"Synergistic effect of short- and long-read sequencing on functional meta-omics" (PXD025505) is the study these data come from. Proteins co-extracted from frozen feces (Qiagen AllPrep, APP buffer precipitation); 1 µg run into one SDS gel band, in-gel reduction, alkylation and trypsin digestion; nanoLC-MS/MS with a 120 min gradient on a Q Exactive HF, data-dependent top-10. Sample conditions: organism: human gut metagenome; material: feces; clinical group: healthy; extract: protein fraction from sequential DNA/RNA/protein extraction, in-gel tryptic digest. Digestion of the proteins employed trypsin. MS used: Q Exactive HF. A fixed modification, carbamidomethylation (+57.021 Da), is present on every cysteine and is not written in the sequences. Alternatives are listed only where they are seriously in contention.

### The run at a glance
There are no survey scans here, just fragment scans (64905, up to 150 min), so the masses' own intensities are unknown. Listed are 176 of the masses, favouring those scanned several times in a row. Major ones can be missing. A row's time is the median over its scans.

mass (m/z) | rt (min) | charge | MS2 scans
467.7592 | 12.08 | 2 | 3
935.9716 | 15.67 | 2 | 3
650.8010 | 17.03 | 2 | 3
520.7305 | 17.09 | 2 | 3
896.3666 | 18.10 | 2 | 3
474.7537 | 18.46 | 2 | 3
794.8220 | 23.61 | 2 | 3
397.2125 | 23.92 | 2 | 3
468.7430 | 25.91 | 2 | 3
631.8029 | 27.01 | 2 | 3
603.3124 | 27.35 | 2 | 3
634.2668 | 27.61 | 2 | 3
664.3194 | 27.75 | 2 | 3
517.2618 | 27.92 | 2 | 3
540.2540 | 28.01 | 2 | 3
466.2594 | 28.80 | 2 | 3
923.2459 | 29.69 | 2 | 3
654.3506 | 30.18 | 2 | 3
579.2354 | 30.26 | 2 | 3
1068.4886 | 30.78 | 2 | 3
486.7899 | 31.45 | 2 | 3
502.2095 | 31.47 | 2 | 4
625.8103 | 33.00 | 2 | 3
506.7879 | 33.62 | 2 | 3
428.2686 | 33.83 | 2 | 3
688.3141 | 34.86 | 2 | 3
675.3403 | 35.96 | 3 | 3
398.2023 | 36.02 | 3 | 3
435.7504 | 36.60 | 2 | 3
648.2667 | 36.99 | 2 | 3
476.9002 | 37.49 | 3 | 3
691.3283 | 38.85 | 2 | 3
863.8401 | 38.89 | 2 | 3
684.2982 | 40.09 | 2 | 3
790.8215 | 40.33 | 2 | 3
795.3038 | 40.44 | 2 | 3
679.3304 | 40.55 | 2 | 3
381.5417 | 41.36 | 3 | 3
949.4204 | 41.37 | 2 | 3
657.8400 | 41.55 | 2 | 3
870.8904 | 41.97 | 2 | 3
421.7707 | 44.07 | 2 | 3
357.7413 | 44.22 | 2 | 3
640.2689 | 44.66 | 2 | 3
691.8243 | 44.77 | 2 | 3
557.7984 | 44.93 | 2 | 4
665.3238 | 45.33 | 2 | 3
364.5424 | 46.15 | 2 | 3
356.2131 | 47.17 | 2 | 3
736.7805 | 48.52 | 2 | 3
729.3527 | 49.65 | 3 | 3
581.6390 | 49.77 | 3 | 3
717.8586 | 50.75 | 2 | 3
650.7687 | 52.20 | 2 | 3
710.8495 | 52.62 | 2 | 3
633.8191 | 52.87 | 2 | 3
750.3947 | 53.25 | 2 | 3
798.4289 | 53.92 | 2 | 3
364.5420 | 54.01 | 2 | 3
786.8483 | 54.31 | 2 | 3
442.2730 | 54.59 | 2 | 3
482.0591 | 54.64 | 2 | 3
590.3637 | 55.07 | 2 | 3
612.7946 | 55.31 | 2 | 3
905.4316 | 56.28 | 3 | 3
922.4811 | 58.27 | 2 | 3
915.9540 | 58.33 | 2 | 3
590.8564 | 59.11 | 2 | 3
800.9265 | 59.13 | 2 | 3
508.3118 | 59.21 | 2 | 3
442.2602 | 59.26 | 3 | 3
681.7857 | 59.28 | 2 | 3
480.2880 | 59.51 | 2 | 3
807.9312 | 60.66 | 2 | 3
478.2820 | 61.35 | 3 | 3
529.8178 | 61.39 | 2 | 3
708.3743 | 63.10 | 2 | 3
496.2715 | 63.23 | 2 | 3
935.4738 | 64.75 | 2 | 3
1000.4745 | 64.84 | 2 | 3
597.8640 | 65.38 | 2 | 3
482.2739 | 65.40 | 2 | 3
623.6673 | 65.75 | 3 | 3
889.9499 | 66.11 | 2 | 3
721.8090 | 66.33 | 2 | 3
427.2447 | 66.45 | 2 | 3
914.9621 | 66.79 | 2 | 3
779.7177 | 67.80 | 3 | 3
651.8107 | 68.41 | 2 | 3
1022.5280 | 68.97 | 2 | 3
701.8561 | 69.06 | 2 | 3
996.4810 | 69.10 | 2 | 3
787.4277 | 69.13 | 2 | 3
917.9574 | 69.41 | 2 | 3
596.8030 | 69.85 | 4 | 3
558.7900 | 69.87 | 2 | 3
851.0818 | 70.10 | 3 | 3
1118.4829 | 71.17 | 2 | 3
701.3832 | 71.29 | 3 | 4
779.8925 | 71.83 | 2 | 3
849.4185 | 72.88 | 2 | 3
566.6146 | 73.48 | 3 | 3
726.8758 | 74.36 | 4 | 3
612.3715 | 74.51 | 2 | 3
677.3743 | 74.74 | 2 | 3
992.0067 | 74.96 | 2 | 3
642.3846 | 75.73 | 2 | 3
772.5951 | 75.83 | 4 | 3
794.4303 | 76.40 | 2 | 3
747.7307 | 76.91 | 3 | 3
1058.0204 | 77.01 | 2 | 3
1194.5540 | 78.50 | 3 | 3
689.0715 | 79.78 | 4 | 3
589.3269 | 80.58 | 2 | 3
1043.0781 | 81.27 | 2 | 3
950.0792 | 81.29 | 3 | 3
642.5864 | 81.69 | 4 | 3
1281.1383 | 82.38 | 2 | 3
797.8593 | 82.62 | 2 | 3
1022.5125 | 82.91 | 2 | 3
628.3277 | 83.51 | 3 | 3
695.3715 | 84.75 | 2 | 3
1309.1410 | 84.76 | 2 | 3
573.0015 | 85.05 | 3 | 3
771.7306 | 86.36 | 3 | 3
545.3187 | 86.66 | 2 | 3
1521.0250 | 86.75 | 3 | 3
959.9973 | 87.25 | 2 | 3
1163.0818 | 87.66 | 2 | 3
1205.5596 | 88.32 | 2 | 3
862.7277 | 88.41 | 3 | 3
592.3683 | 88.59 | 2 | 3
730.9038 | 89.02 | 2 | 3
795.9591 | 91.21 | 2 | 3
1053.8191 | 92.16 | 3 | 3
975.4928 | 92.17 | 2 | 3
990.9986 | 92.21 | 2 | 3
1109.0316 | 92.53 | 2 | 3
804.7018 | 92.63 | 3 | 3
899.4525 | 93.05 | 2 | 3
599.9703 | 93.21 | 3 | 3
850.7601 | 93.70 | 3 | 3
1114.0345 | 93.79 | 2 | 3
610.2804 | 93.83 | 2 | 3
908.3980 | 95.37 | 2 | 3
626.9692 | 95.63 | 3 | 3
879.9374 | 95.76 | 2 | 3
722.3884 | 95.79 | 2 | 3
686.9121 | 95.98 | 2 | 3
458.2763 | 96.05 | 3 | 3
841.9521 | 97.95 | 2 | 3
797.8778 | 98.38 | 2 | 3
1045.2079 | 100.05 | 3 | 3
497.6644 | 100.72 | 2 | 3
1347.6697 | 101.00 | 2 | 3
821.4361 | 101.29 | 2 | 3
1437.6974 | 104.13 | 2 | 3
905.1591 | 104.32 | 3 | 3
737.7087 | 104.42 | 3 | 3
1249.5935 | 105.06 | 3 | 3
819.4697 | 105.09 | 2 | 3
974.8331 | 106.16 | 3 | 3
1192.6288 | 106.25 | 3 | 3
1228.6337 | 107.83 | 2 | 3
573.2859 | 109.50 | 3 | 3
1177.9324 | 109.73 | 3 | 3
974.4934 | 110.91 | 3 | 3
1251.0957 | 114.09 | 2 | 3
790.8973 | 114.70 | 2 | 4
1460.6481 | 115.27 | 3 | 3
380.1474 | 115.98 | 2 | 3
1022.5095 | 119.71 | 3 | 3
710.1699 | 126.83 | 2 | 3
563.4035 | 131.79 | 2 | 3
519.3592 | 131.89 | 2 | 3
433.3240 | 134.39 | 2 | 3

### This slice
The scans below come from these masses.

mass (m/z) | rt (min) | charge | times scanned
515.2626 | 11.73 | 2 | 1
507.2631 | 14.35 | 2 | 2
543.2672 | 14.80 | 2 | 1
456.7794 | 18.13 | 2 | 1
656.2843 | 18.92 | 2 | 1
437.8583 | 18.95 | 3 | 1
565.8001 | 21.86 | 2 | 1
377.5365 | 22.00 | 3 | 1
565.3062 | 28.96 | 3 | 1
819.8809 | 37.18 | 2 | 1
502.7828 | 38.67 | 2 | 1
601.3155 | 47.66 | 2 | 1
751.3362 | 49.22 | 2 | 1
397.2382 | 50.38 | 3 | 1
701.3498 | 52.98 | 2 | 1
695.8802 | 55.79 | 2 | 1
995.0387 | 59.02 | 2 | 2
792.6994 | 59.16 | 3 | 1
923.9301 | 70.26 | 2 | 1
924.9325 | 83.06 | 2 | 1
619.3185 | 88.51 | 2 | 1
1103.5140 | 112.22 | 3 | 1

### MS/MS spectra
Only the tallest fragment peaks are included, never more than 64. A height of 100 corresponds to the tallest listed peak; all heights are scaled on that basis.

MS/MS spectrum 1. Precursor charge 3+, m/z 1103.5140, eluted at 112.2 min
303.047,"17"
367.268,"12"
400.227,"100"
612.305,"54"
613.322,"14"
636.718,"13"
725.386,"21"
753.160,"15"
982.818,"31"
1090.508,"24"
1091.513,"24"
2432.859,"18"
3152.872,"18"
Match: ALEDPSSEWGDKIMELMDAVDSYIPDPQR via the M+1 peak
Posterior probability: 0.60
Ion assignments: 400.23: y3, 612.31: y5, 725.39: y6, 1090.51: y9, 1091.51: y9 isotope

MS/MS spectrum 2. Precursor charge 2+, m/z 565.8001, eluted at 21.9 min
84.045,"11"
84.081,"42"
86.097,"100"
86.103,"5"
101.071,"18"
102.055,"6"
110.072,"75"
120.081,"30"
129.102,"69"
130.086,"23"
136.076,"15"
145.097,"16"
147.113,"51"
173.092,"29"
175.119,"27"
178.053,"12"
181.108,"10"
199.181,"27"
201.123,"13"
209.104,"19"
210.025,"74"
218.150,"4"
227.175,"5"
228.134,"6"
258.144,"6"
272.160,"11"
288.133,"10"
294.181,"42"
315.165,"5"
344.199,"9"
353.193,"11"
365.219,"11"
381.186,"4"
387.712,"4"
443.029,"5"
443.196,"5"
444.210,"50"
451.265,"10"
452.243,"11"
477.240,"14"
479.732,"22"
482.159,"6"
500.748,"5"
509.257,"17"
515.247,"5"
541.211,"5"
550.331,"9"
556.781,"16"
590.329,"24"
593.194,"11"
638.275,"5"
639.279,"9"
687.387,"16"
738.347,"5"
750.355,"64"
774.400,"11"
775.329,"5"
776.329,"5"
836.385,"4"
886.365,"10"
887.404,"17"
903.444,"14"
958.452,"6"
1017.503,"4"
Match: INSEHVIYR
Posterior probability: 0.99
Ion assignments: 175.12: y1, 451.27: y3, 550.33: y4, 687.39: y5, 344.20: y5²⁺, 452.24: y7²⁺, 1017.50: y8, 509.26: y8²⁺, 228.13: b2, 315.17: b3, 444.21: b4, 500.75: y8-NH3²⁺, 84.05: immonium E-H2O, 86.10: immonium L/I, 102.06: immonium E, 110.07: immonium H, 136.08: immonium Y

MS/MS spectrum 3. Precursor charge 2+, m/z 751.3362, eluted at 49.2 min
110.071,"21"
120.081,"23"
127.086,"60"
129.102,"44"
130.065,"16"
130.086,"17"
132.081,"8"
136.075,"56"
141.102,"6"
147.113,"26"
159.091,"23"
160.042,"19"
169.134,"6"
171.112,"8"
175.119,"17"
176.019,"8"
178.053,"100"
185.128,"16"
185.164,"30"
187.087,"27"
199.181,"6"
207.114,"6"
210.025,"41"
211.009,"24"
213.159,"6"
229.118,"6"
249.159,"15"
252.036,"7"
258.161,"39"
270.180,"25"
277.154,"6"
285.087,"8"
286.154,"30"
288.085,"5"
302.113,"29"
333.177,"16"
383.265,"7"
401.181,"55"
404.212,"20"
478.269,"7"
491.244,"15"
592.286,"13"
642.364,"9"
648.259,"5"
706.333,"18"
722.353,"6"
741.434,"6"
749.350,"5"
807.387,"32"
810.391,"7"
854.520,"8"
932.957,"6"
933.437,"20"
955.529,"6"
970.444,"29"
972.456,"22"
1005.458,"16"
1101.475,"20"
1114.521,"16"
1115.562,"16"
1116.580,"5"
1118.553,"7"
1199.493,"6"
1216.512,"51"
Match: VWDMYTNTSAADK
Posterior probability: 0.99
Ion assignments: 147.11: y1, 333.18: y3, 404.21: y4, 491.24: y5, 592.29: y6, 706.33: y7, 807.39: y8, 970.44: y9, 1101.48: y10, 1216.51: y11, 286.15: b2, 401.18: b3, 129.10: y1-H2O, 130.09: y1-NH3, 1199.49: y11-NH3, 258.16: a2, 136.08: immonium Y, 159.09: immonium W

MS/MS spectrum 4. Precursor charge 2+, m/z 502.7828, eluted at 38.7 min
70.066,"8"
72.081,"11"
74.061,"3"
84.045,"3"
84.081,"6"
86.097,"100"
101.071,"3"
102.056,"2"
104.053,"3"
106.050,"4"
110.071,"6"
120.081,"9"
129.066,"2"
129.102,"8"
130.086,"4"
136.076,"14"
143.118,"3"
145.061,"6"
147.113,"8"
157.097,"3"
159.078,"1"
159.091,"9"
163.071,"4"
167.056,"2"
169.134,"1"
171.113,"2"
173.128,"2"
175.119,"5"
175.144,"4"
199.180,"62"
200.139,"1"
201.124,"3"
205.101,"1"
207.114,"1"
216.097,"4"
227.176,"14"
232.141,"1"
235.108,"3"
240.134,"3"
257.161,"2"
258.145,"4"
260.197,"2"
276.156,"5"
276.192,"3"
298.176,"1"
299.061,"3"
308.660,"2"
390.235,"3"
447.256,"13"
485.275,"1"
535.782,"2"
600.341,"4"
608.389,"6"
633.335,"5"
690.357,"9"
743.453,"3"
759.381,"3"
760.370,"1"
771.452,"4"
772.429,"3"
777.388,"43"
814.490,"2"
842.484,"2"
Match: not identified

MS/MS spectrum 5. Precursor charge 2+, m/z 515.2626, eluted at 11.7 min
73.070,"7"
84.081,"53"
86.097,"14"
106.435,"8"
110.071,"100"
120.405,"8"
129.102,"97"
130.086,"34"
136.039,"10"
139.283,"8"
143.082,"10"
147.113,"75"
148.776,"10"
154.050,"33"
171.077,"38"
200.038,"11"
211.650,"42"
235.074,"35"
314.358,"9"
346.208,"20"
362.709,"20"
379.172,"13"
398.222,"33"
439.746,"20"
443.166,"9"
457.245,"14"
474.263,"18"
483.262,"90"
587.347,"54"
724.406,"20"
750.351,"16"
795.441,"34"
Match: SM(+15.99)AHIQAGAK
Posterior probability: 0.99
Ion assignments: 147.11: y1, 346.21: y4, 474.26: y5, 587.35: y6, 724.41: y7, 362.71: y7²⁺, 795.44: y8, 398.22: y8²⁺, 235.07: b2, 443.17: b4, 129.10: y1-H2O, 130.09: y1-NH3, 457.25: y5-NH3, 171.08: b2-CH4SO, 379.17: b4-CH4SO, 483.26: precursor-CH4SO²⁺, 84.08: immonium K-NH3, 86.10: immonium L/I, 110.07: immonium H

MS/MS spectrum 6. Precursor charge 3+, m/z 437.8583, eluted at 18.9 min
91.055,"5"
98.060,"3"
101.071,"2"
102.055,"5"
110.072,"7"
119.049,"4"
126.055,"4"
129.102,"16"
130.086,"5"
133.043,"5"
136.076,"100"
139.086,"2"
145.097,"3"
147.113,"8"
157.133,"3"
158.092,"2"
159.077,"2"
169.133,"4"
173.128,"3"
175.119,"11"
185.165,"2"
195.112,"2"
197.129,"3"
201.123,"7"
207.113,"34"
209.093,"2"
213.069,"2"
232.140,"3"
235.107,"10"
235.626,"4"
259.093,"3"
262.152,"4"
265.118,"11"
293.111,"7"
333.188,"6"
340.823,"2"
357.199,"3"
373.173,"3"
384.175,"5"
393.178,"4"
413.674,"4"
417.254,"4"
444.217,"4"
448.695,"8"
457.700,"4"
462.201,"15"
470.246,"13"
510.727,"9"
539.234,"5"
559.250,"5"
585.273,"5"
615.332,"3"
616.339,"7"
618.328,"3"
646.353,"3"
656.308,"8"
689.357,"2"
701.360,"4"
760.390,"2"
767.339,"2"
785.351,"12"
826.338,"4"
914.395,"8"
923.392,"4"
Match: YAYEEADHASR
Posterior probability: 0.99
Ion assignments: 175.12: y1, 262.15: y2, 333.19: y3, 470.25: y4, 235.63: y4²⁺, 585.27: y5, 656.31: y6, 785.35: y7, 393.18: y7²⁺, 914.40: y8, 457.70: y8²⁺, 539.23: y9²⁺, 235.11: b2, 158.09: y1-NH3, 767.34: y7-H2O, 384.18: y7-H2O²⁺, 448.70: y8-H2O²⁺, 207.11: a2, 159.08: AS internal, 259.09: EE internal, 265.12: YE-CO internal, 293.11: YE internal, 102.06: immonium E, 110.07: immonium H, 136.08: immonium Y

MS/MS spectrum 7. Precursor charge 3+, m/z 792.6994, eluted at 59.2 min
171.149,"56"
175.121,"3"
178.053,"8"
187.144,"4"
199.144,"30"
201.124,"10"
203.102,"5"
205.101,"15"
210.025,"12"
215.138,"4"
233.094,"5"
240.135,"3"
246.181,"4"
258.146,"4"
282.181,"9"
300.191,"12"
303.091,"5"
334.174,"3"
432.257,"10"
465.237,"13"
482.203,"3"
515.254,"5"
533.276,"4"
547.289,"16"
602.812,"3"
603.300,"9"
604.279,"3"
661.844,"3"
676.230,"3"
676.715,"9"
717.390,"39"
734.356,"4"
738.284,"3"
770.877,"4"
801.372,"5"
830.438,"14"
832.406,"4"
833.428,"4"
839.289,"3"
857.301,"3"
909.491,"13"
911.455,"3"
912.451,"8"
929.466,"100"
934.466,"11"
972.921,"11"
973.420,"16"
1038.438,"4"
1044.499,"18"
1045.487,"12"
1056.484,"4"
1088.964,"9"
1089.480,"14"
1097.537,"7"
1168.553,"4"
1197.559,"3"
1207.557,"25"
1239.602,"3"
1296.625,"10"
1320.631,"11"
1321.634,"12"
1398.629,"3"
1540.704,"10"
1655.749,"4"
Match: VVTMSDSDGYIYDPDGIDREK via the M+1 peak
Posterior probability: 0.99
Ion assignments: 432.26: y3, 547.29: y4, 717.39: y6, 832.41: y7, 929.47: y8, 465.24: y8²⁺, 1044.50: y9, 1207.56: y10, 604.28: y10²⁺, 1320.63: y11, 1540.70: y13, 770.88: y13²⁺, 1655.75: y14, 972.92: y17²⁺, 1038.44: y18²⁺, 1088.96: y19²⁺, 199.14: b2, 300.19: b3, 258.15: y2-H2O, 911.46: y8-H2O, 912.45: y8-NH3, 282.18: b3-H2O, 171.15: a2, 201.12: VT internal, 205.10: TM-CO internal, 233.09: TM internal, 334.17: GYI internal, 973.42: y17²⁺ isotope, 1321.63: y11 isotope

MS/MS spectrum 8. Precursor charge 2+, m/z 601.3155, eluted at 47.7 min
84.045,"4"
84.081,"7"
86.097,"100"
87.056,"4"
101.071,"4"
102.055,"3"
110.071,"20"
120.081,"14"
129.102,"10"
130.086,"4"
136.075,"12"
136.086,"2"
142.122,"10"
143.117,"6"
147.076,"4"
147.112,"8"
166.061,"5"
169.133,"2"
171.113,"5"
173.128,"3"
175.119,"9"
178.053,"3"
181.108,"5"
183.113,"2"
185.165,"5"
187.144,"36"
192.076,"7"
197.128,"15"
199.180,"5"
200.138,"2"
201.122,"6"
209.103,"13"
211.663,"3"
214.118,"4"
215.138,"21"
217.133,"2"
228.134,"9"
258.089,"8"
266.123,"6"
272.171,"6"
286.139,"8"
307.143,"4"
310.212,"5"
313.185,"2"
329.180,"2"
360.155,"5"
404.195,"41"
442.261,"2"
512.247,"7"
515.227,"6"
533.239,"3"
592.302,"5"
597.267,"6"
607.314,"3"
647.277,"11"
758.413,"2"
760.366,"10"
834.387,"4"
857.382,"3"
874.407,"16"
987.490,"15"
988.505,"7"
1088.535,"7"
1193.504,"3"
Match: ITLNLNEPCK
Posterior probability: 0.99
Ion assignments: 147.11: y1, 307.14: y2, 404.20: y3, 533.24: y4, 647.28: y5, 760.37: y6, 874.41: y7, 987.49: y8, 1088.54: y9, 215.14: b2, 442.26: b4, 129.10: y1-H2O, 130.09: y1-NH3, 515.23: y4-H2O, 857.38: y7-NH3, 197.13: b2-H2O, 310.21: b3-H2O, 187.14: a2, 592.30: precursor-H2O²⁺, 200.14: LN-CO internal, 228.13: LN internal, 258.09: PC internal, 329.18: TLN internal, 84.05: immonium E-H2O, 84.08: immonium K-NH3, 86.10: immonium L/I, 87.06: immonium N, 102.06: immonium E

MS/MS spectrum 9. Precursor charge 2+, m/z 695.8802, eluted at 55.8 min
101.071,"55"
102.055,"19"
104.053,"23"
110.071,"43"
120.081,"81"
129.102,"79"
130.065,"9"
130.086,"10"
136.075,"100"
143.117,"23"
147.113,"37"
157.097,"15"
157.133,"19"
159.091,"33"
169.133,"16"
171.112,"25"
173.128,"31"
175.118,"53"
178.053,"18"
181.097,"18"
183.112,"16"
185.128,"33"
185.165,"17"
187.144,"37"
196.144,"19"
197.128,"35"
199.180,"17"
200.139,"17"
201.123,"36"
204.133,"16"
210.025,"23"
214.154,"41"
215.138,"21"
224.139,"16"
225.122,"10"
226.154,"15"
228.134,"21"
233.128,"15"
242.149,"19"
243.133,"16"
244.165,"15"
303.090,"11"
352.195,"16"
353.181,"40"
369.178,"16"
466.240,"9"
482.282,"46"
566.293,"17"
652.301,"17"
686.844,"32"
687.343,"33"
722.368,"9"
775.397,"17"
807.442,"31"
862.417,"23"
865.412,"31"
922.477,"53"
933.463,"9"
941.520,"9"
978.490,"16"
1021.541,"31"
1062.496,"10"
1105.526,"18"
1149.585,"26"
Match: QIQVDLPDIGHR
Posterior probability: 0.90
Ion assignments: 175.12: y1, 482.28: y4, 807.44: y7, 922.48: y8, 1021.54: y9, 1149.59: y10, 242.15: b2, 224.14: b2-H2O, 225.12: b2-NH3, 352.20: b3-H2O, 353.18: b3-NH3, 566.29: b5-H2O, 101.07: a1, 214.15: a2, 110.07: immonium H

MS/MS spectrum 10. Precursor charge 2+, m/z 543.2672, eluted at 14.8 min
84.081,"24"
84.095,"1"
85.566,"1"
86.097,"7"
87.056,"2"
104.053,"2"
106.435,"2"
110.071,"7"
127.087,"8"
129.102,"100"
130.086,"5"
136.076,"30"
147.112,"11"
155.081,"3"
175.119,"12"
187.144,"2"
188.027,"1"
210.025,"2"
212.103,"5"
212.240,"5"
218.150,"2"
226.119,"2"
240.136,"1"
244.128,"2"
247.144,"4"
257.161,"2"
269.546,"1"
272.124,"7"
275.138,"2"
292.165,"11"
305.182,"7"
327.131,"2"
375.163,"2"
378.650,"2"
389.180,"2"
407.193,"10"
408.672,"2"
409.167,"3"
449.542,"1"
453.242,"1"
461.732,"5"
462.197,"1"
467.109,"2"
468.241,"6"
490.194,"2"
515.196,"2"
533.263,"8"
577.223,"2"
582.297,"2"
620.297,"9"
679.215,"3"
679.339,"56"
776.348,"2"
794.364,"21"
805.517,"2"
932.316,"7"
Match: YKDPNYSAK
Posterior probability: 0.99
Ion assignments: 147.11: y1, 218.15: y2, 305.18: y3, 468.24: y4, 582.30: y5, 679.34: y6, 794.36: y7, 461.73: y8²⁺, 292.17: b2, 407.19: b3, 129.10: y1-H2O, 130.09: y1-NH3, 776.35: y7-H2O, 275.14: b2-NH3, 389.18: b3-H2O, 212.10: PN internal, 244.13: KD internal, 327.13: DPN internal, 375.16: PNY internal, 462.20: PNYS internal, 490.19: DPNY internal, 84.08: immonium K-NH3, 87.06: immonium N, 136.08: immonium Y

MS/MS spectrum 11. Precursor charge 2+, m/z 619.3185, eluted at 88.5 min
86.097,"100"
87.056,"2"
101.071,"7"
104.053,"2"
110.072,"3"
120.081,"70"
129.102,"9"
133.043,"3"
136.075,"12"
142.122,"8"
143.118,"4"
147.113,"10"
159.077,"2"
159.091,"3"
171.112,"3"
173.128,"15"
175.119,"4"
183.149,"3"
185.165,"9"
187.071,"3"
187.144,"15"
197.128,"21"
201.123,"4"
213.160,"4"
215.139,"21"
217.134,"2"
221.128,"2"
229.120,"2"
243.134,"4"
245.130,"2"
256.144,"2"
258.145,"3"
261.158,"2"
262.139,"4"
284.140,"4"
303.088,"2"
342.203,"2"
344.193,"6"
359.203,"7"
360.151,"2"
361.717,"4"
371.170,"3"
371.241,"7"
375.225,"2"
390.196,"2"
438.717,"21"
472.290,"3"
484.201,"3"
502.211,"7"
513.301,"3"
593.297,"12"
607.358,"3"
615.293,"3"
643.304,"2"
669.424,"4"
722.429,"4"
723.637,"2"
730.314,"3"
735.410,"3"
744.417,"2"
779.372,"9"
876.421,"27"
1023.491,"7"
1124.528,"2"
Match: ITFPWSMIDK
Posterior probability: 0.99
Ion assignments: 147.11: y1, 262.14: y2, 375.23: y3, 593.30: y5, 779.37: y6, 390.20: y6²⁺, 876.42: y7, 438.72: y7²⁺, 1023.49: y8, 1124.53: y9, 215.14: b2, 129.10: y1-H2O, 197.13: b2-H2O, 344.19: b3-H2O, 187.14: a2, 201.12: ID-CO internal, 217.13: FP-CO internal, 229.12: ID internal, 245.13: FP internal, 256.14: PW-CO internal, 284.14: PW internal, 371.17: PWS internal, 502.21: PWSM internal, 615.29: PWSMI internal, 86.10: immonium L/I, 104.05: immonium M, 120.08: immonium F, 159.09: immonium W

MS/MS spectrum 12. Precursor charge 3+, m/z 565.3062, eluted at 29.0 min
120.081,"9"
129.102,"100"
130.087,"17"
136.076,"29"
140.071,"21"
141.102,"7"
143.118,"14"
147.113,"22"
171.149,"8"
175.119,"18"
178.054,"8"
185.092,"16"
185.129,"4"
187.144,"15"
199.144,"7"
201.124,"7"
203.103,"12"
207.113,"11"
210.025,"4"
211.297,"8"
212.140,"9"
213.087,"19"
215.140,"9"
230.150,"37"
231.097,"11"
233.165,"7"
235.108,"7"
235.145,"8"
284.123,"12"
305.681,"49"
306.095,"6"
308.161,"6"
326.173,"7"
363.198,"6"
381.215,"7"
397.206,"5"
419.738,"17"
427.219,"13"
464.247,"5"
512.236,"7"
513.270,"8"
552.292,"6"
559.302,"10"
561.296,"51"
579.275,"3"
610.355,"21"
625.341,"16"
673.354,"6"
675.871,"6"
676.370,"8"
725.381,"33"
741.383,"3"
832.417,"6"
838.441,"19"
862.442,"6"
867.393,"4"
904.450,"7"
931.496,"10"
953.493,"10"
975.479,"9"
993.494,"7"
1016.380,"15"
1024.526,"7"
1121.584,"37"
Match: ETITKPVDVDSKYAK
Posterior probability: 0.99
Ion assignments: 147.11: y1, 381.22: y3, 1024.53: y9, 1121.58: y10, 561.30: y10²⁺, 625.34: y11²⁺, 675.87: y12²⁺, 231.10: b2, 129.10: y1-H2O, 130.09: y1-NH3, 201.12: y2-NH3, 397.21: y7-NH3²⁺, 552.29: y10-H2O²⁺, 213.09: b2-H2O, 326.17: b3-H2O, 427.22: b4-H2O, 203.10: a2, 559.30: precursor-H2O³⁺, 136.08: immonium Y, 676.37: y12²⁺ isotope

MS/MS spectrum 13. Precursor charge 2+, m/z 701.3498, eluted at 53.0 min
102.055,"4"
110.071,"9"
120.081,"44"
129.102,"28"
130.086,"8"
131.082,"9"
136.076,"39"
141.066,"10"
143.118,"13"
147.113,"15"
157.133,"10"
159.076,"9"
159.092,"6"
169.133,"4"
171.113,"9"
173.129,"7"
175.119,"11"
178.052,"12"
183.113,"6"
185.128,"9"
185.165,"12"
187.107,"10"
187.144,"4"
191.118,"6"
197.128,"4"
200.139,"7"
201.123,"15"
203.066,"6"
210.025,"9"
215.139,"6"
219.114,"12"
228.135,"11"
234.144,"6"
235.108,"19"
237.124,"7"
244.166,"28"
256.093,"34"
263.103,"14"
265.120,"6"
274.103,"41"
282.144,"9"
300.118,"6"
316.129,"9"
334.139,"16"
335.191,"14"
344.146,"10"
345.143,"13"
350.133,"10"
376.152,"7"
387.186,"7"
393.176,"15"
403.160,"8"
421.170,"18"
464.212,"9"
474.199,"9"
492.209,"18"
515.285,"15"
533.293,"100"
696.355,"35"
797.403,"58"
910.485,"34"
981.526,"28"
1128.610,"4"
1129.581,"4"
Match: ASDFAITYPTTSK
Posterior probability: 0.99
Ion assignments: 147.11: y1, 234.14: y2, 335.19: y3, 533.29: y5, 696.36: y6, 797.40: y7, 910.49: y8, 981.53: y9, 159.08: b2, 274.10: b3, 421.17: b4, 492.21: b5, 129.10: y1-H2O, 130.09: y1-NH3, 515.29: y5-H2O, 141.07: b2-H2O, 256.09: b3-H2O, 403.16: b4-H2O, 474.20: b5-H2O, 131.08: a2, 393.18: a4, 464.21: a5, 157.13: AI-CO internal, 185.13: AI internal, 187.14: IT-CO internal, 191.12: FA-CO internal, 197.13: IT-H2O internal, 203.07: SD internal, 215.14: IT internal, 219.11: FA internal, 235.11: DF-CO internal, 237.12: TY-CO internal, 263.10: DF internal, 265.12: TY internal, 334.14: DFA internal, 350.13: SDF internal, 387.19: PTTS internal, 120.08: immonium F, 136.08: immonium Y

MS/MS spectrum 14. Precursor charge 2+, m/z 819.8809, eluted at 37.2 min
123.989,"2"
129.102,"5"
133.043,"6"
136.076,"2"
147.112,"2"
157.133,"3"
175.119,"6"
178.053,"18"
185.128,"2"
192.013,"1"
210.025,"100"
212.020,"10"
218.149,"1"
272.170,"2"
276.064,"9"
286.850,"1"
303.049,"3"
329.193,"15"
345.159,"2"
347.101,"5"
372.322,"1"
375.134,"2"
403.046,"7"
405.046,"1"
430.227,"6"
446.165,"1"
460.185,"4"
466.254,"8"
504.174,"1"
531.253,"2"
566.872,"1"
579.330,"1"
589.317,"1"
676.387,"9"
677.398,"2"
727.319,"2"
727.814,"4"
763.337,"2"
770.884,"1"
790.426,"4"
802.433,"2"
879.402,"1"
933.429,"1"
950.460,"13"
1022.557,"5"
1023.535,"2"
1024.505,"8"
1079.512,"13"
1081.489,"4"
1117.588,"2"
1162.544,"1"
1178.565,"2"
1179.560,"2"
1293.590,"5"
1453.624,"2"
Match: no reliable match
Several fragments fit a peptide of similar m/z: IACDVECNPLHGPR (2+, m/z 819.38): 175.12: y1, 185.13: b2, 272.17: y2, 329.19: y3, 345.16: b3, 460.19: b4, 466.25: y4, 676.39: y6, 790.43: y7, 950.46: y8, 1079.51: y9, 1453.62: y12

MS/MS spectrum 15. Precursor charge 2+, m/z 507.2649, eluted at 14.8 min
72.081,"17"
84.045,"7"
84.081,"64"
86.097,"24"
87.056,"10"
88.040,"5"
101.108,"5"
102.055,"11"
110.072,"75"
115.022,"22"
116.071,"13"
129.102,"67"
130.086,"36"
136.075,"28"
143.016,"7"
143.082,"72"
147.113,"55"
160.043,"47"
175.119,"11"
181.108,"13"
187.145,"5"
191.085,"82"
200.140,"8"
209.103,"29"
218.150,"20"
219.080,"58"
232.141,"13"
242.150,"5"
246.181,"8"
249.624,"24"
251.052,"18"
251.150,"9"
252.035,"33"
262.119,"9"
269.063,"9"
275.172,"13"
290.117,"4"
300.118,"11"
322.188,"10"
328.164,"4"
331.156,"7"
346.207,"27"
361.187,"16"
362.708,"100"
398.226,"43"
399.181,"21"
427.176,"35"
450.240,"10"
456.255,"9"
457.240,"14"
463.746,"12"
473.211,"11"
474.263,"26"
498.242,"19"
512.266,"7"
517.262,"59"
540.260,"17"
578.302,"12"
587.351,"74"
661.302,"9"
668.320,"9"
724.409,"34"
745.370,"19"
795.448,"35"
Compared with scan 5, this peptide measures about 16.00 Da lighter. Shared peaks include that scan's y1, y4, y5, y6, y7, y7²⁺, y8 and y8²⁺. Moved by the same mass: scan 5's b2 to 219.08, b4 to 427.18.
Match: SMAHIQAGAK
Posterior probability: 0.99
Ion assignments: 147.11: y1, 218.15: y2, 275.17: y3, 346.21: y4, 474.26: y5, 587.35: y6, 724.41: y7, 362.71: y7²⁺, 795.45: y8, 398.23: y8²⁺, 463.75: y9²⁺, 219.08: b2, 290.12: b3, 427.18: b4, 540.26: b5, 668.32: b6, 129.10: y1-H2O, 130.09: y1-NH3, 200.14: y2-H2O, 457.24: y5-NH3, 191.09: a2, 262.12: a3, 399.18: a4, 512.27: a5, 181.11: AH-CO internal, 209.10: AH internal, 242.15: IQ internal, 251.15: HI internal, 322.19: AHI internal, 328.16: QAGA internal, 84.05: immonium Q-NH3, 84.08: immonium K-NH3, 86.10: immonium L/I, 101.11: immonium K, 110.07: immonium H

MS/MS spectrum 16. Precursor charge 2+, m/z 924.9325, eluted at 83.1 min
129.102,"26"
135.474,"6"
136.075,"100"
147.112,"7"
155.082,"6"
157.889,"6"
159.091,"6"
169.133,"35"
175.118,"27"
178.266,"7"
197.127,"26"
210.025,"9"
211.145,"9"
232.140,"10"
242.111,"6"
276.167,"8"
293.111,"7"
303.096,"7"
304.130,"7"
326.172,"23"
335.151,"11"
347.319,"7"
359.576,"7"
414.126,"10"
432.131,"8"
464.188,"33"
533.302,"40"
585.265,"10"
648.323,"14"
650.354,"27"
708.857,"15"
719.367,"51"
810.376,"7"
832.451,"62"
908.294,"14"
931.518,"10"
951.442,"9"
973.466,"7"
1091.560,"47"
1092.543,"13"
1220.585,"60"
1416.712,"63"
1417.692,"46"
Match: N(+0.98)GDGSPVECVIADSTIGR via the M+1 peak
Posterior probability: 0.90
Ion assignments: 175.12: y1, 232.14: y2, 533.30: y5, 648.32: y6, 719.37: y7, 832.45: y8, 931.52: y9, 1091.56: y10, 1220.59: y11, 1416.71: y13, 708.86: y13²⁺, 432.13: b5, 414.13: b5-H2O, 169.13: PV-CO internal, 197.13: PV internal, 242.11: GSP internal, 326.17: PVE internal, 585.27: PVECV internal

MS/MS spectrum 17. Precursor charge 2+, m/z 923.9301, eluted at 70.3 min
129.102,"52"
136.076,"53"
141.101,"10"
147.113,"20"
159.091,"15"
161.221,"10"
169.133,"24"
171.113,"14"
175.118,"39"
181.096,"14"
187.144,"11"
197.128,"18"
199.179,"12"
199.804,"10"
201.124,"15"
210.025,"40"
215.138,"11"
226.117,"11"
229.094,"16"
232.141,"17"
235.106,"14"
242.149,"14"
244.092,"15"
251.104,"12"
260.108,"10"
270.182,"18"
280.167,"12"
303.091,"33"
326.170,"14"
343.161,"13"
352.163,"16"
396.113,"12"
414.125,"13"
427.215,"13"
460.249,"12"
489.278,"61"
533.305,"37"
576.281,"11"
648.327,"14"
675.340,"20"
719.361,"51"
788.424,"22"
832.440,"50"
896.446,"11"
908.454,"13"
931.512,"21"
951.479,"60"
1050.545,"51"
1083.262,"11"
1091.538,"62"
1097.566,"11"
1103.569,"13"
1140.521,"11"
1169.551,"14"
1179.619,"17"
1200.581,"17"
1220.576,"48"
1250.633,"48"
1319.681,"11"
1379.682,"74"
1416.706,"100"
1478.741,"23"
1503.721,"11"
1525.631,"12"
Match: NGDGSPVECVIADSTIGR
Posterior probability: 0.99
Ion assignments: 175.12: y1, 232.14: y2, 533.31: y5, 648.33: y6, 719.36: y7, 832.44: y8, 931.51: y9, 1091.54: y10, 1220.58: y11, 1319.68: y12, 1416.71: y13, 1503.72: y14, 414.13: b5-NH3, 326.17: PVE internal

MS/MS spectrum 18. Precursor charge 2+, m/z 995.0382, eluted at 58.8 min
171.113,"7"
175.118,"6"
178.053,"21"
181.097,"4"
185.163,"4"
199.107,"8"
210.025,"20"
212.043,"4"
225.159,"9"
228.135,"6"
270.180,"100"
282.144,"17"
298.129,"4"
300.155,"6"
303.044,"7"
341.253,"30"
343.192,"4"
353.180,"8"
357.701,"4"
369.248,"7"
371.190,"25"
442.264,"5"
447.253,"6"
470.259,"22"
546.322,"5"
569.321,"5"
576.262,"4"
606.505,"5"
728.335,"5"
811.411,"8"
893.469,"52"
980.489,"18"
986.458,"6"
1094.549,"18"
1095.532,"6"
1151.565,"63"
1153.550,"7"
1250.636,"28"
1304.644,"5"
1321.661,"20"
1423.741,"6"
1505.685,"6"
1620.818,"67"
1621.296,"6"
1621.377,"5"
Match: LIAAGELAVLAAYTEGDRR
Posterior probability: 0.65
Ion assignments: 175.12: y1, 1151.57: y10, 1250.64: y11, 1321.66: y12, 1620.82: y15, 369.25: b4, 1304.64: y12-NH3, 341.25: a4, 371.19: AGEL internal

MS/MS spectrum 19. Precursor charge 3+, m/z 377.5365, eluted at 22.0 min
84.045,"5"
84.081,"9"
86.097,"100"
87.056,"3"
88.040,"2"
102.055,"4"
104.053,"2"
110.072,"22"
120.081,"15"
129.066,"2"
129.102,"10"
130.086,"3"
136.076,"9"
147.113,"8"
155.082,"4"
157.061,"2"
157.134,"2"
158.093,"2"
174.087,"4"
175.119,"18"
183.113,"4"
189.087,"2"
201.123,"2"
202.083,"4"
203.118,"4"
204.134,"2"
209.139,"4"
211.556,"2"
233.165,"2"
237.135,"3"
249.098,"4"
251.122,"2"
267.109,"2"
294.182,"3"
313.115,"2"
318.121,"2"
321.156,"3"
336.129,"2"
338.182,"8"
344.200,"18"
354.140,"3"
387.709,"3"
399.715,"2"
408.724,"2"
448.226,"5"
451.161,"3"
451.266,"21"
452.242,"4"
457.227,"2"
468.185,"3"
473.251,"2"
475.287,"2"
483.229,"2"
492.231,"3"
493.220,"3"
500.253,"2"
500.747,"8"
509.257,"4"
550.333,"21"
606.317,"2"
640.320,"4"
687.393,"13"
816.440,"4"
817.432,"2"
The same neutral mass as scan 2, in a different charge state and at about the same time. The peaks in common include that scan's y1, y3, y4, y5, y5²⁺, y7²⁺ and y8²⁺.
Match: INSEHVIYR
Posterior probability: 0.99
Ion assignments: 175.12: y1, 338.18: y2, 451.27: y3, 550.33: y4, 687.39: y5, 344.20: y5²⁺, 816.44: y6, 408.72: y6²⁺, 452.24: y7²⁺, 509.26: y8²⁺, 158.09: y1-NH3, 321.16: y2-NH3, 399.72: y6-H2O²⁺, 500.25: y8-H2O²⁺, 500.75: y8-NH3²⁺, 174.09: NS-CO internal, 202.08: NS internal, 209.14: HV-CO internal, 237.14: HV internal, 249.10: EH-H2O internal, 267.11: EH internal, 336.13: SEH-H2O internal, 354.14: SEH internal, 468.19: NSEH internal, 84.05: immonium E-H2O, 86.10: immonium L/I, 87.06: immonium N, 102.06: immonium E, 110.07: immonium H, 136.08: immonium Y

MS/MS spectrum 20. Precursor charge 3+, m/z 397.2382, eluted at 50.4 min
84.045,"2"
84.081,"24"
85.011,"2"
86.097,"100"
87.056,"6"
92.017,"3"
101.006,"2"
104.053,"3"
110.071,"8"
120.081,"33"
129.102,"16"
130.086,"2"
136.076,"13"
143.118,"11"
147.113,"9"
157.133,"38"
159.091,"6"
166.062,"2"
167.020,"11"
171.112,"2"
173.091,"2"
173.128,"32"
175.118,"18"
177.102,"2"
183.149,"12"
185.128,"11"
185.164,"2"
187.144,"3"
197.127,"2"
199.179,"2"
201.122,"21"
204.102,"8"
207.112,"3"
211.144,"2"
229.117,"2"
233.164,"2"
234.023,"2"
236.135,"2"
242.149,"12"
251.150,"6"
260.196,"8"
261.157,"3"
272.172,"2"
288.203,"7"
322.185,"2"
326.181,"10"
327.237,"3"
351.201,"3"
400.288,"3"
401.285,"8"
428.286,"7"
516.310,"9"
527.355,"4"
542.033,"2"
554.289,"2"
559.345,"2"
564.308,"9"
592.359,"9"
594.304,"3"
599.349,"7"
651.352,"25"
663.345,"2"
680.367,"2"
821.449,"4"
Match: KVSIVM(+15.99)DLIR
Posterior probability: 0.90
Ion assignments: 175.12: y1, 288.20: y2, 401.29: y3, 516.31: y4, 663.35: y5, 428.29: b4, 527.36: b5, 599.35: y5-CH4SO, 211.14: b2-NH3, 400.29: a4, 84.08: immonium K-NH3, 86.10: immonium L/I, 104.05: immonium M

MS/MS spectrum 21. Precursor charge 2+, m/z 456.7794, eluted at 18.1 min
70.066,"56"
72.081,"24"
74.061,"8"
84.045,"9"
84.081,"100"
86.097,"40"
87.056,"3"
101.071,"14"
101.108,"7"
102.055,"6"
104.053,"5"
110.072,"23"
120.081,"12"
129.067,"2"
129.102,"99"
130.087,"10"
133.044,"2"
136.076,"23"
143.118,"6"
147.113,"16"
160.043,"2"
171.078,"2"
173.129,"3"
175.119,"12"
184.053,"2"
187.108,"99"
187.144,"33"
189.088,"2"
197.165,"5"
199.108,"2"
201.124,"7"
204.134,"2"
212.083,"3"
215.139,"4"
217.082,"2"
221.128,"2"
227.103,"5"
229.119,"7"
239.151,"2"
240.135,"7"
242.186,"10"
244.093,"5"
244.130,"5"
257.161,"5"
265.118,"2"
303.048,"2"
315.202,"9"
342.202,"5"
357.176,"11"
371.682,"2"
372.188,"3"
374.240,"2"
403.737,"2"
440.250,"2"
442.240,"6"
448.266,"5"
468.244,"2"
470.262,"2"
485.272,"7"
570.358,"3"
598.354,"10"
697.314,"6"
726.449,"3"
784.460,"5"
Match: KQEVLPAK
Posterior probability: 0.95
Ion assignments: 147.11: y1, 315.20: y3, 784.46: y7, 257.16: b2, 485.27: b4, 598.35: b5, 129.10: y1-H2O, 130.09: y1-NH3, 201.12: y2-NH3, 239.15: b2-H2O, 240.14: b2-NH3, 468.24: b4-NH3, 101.11: a1, 570.36: a5, 448.27: precursor-NH3²⁺, 342.20: EVL internal, 357.18: QEV internal, 470.26: QEVL internal, 70.07: immonium P, 72.08: immonium V, 84.05: immonium E-H2O, 84.08: immonium K-NH3, 86.10: immonium L/I, 101.07: immonium Q, 102.06: immonium E

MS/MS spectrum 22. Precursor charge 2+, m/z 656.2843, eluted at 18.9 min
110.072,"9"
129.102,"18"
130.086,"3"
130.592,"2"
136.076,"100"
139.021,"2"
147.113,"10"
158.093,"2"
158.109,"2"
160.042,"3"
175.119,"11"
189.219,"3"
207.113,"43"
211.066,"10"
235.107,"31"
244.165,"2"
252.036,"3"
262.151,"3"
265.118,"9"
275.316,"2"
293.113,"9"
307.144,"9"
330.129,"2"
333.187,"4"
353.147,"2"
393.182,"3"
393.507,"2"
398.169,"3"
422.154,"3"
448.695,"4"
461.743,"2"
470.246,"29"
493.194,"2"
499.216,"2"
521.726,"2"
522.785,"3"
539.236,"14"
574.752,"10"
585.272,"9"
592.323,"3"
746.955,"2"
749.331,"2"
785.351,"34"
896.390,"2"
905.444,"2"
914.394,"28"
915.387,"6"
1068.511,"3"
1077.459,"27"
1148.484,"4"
Same neutral mass as scan 6, at another charge and at about the same time. Recurring here: that scan's y2, y3, y4, y5, y7, y7²⁺, y8 and y9²⁺.
Match: YAYEEADHASR
Posterior probability: 0.99
Ion assignments: 175.12: y1, 262.15: y2, 333.19: y3, 470.25: y4, 585.27: y5, 785.35: y7, 393.18: y7²⁺, 914.39: y8, 1077.46: y9, 539.24: y9²⁺, 1148.48: y10, 574.75: y10²⁺, 235.11: b2, 398.17: b3, 158.09: y1-NH3, 896.39: y8-H2O, 448.70: y8-H2O²⁺, 207.11: a2, 265.12: YE-CO internal, 293.11: YE internal, 330.13: EEA internal, 422.15: YEE internal, 493.19: AYEE internal, 110.07: immonium H, 136.08: immonium Y

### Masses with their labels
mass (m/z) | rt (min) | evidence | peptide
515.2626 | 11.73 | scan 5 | SM(+15.99)AHIQAGAK
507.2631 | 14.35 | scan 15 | SMAHIQAGAK
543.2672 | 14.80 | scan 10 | YKDPNYSAK
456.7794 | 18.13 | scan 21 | KQEVLPAK
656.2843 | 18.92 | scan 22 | YAYEEADHASR
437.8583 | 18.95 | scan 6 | YAYEEADHASR
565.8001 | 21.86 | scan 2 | INSEHVIYR
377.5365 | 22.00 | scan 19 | INSEHVIYR
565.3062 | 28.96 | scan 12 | ETITKPVDVDSKYAK
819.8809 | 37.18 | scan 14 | unknown
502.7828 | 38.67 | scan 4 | unknown
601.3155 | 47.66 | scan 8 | ITLNLNEPCK
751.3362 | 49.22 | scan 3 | VWDMYTNTSAADK
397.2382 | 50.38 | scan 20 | KVSIVM(+15.99)DLIR
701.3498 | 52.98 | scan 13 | ASDFAITYPTTSK
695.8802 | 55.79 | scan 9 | QIQVDLPDIGHR
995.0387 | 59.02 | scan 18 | LIAAGELAVLAAYTEGDRR (uncertain)
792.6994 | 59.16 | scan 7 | VVTMSDSDGYIYDPDGIDREK via the M+1 peak
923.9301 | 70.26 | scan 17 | NGDGSPVECVIADSTIGR
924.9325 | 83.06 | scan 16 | N(+0.98)GDGSPVECVIADSTIGR via the M+1 peak
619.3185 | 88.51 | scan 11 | ITFPWSMIDK
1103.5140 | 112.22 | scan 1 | ALEDPSSEWGDKIMELMDAVDSYIPDPQR via the M+1 peak (uncertain)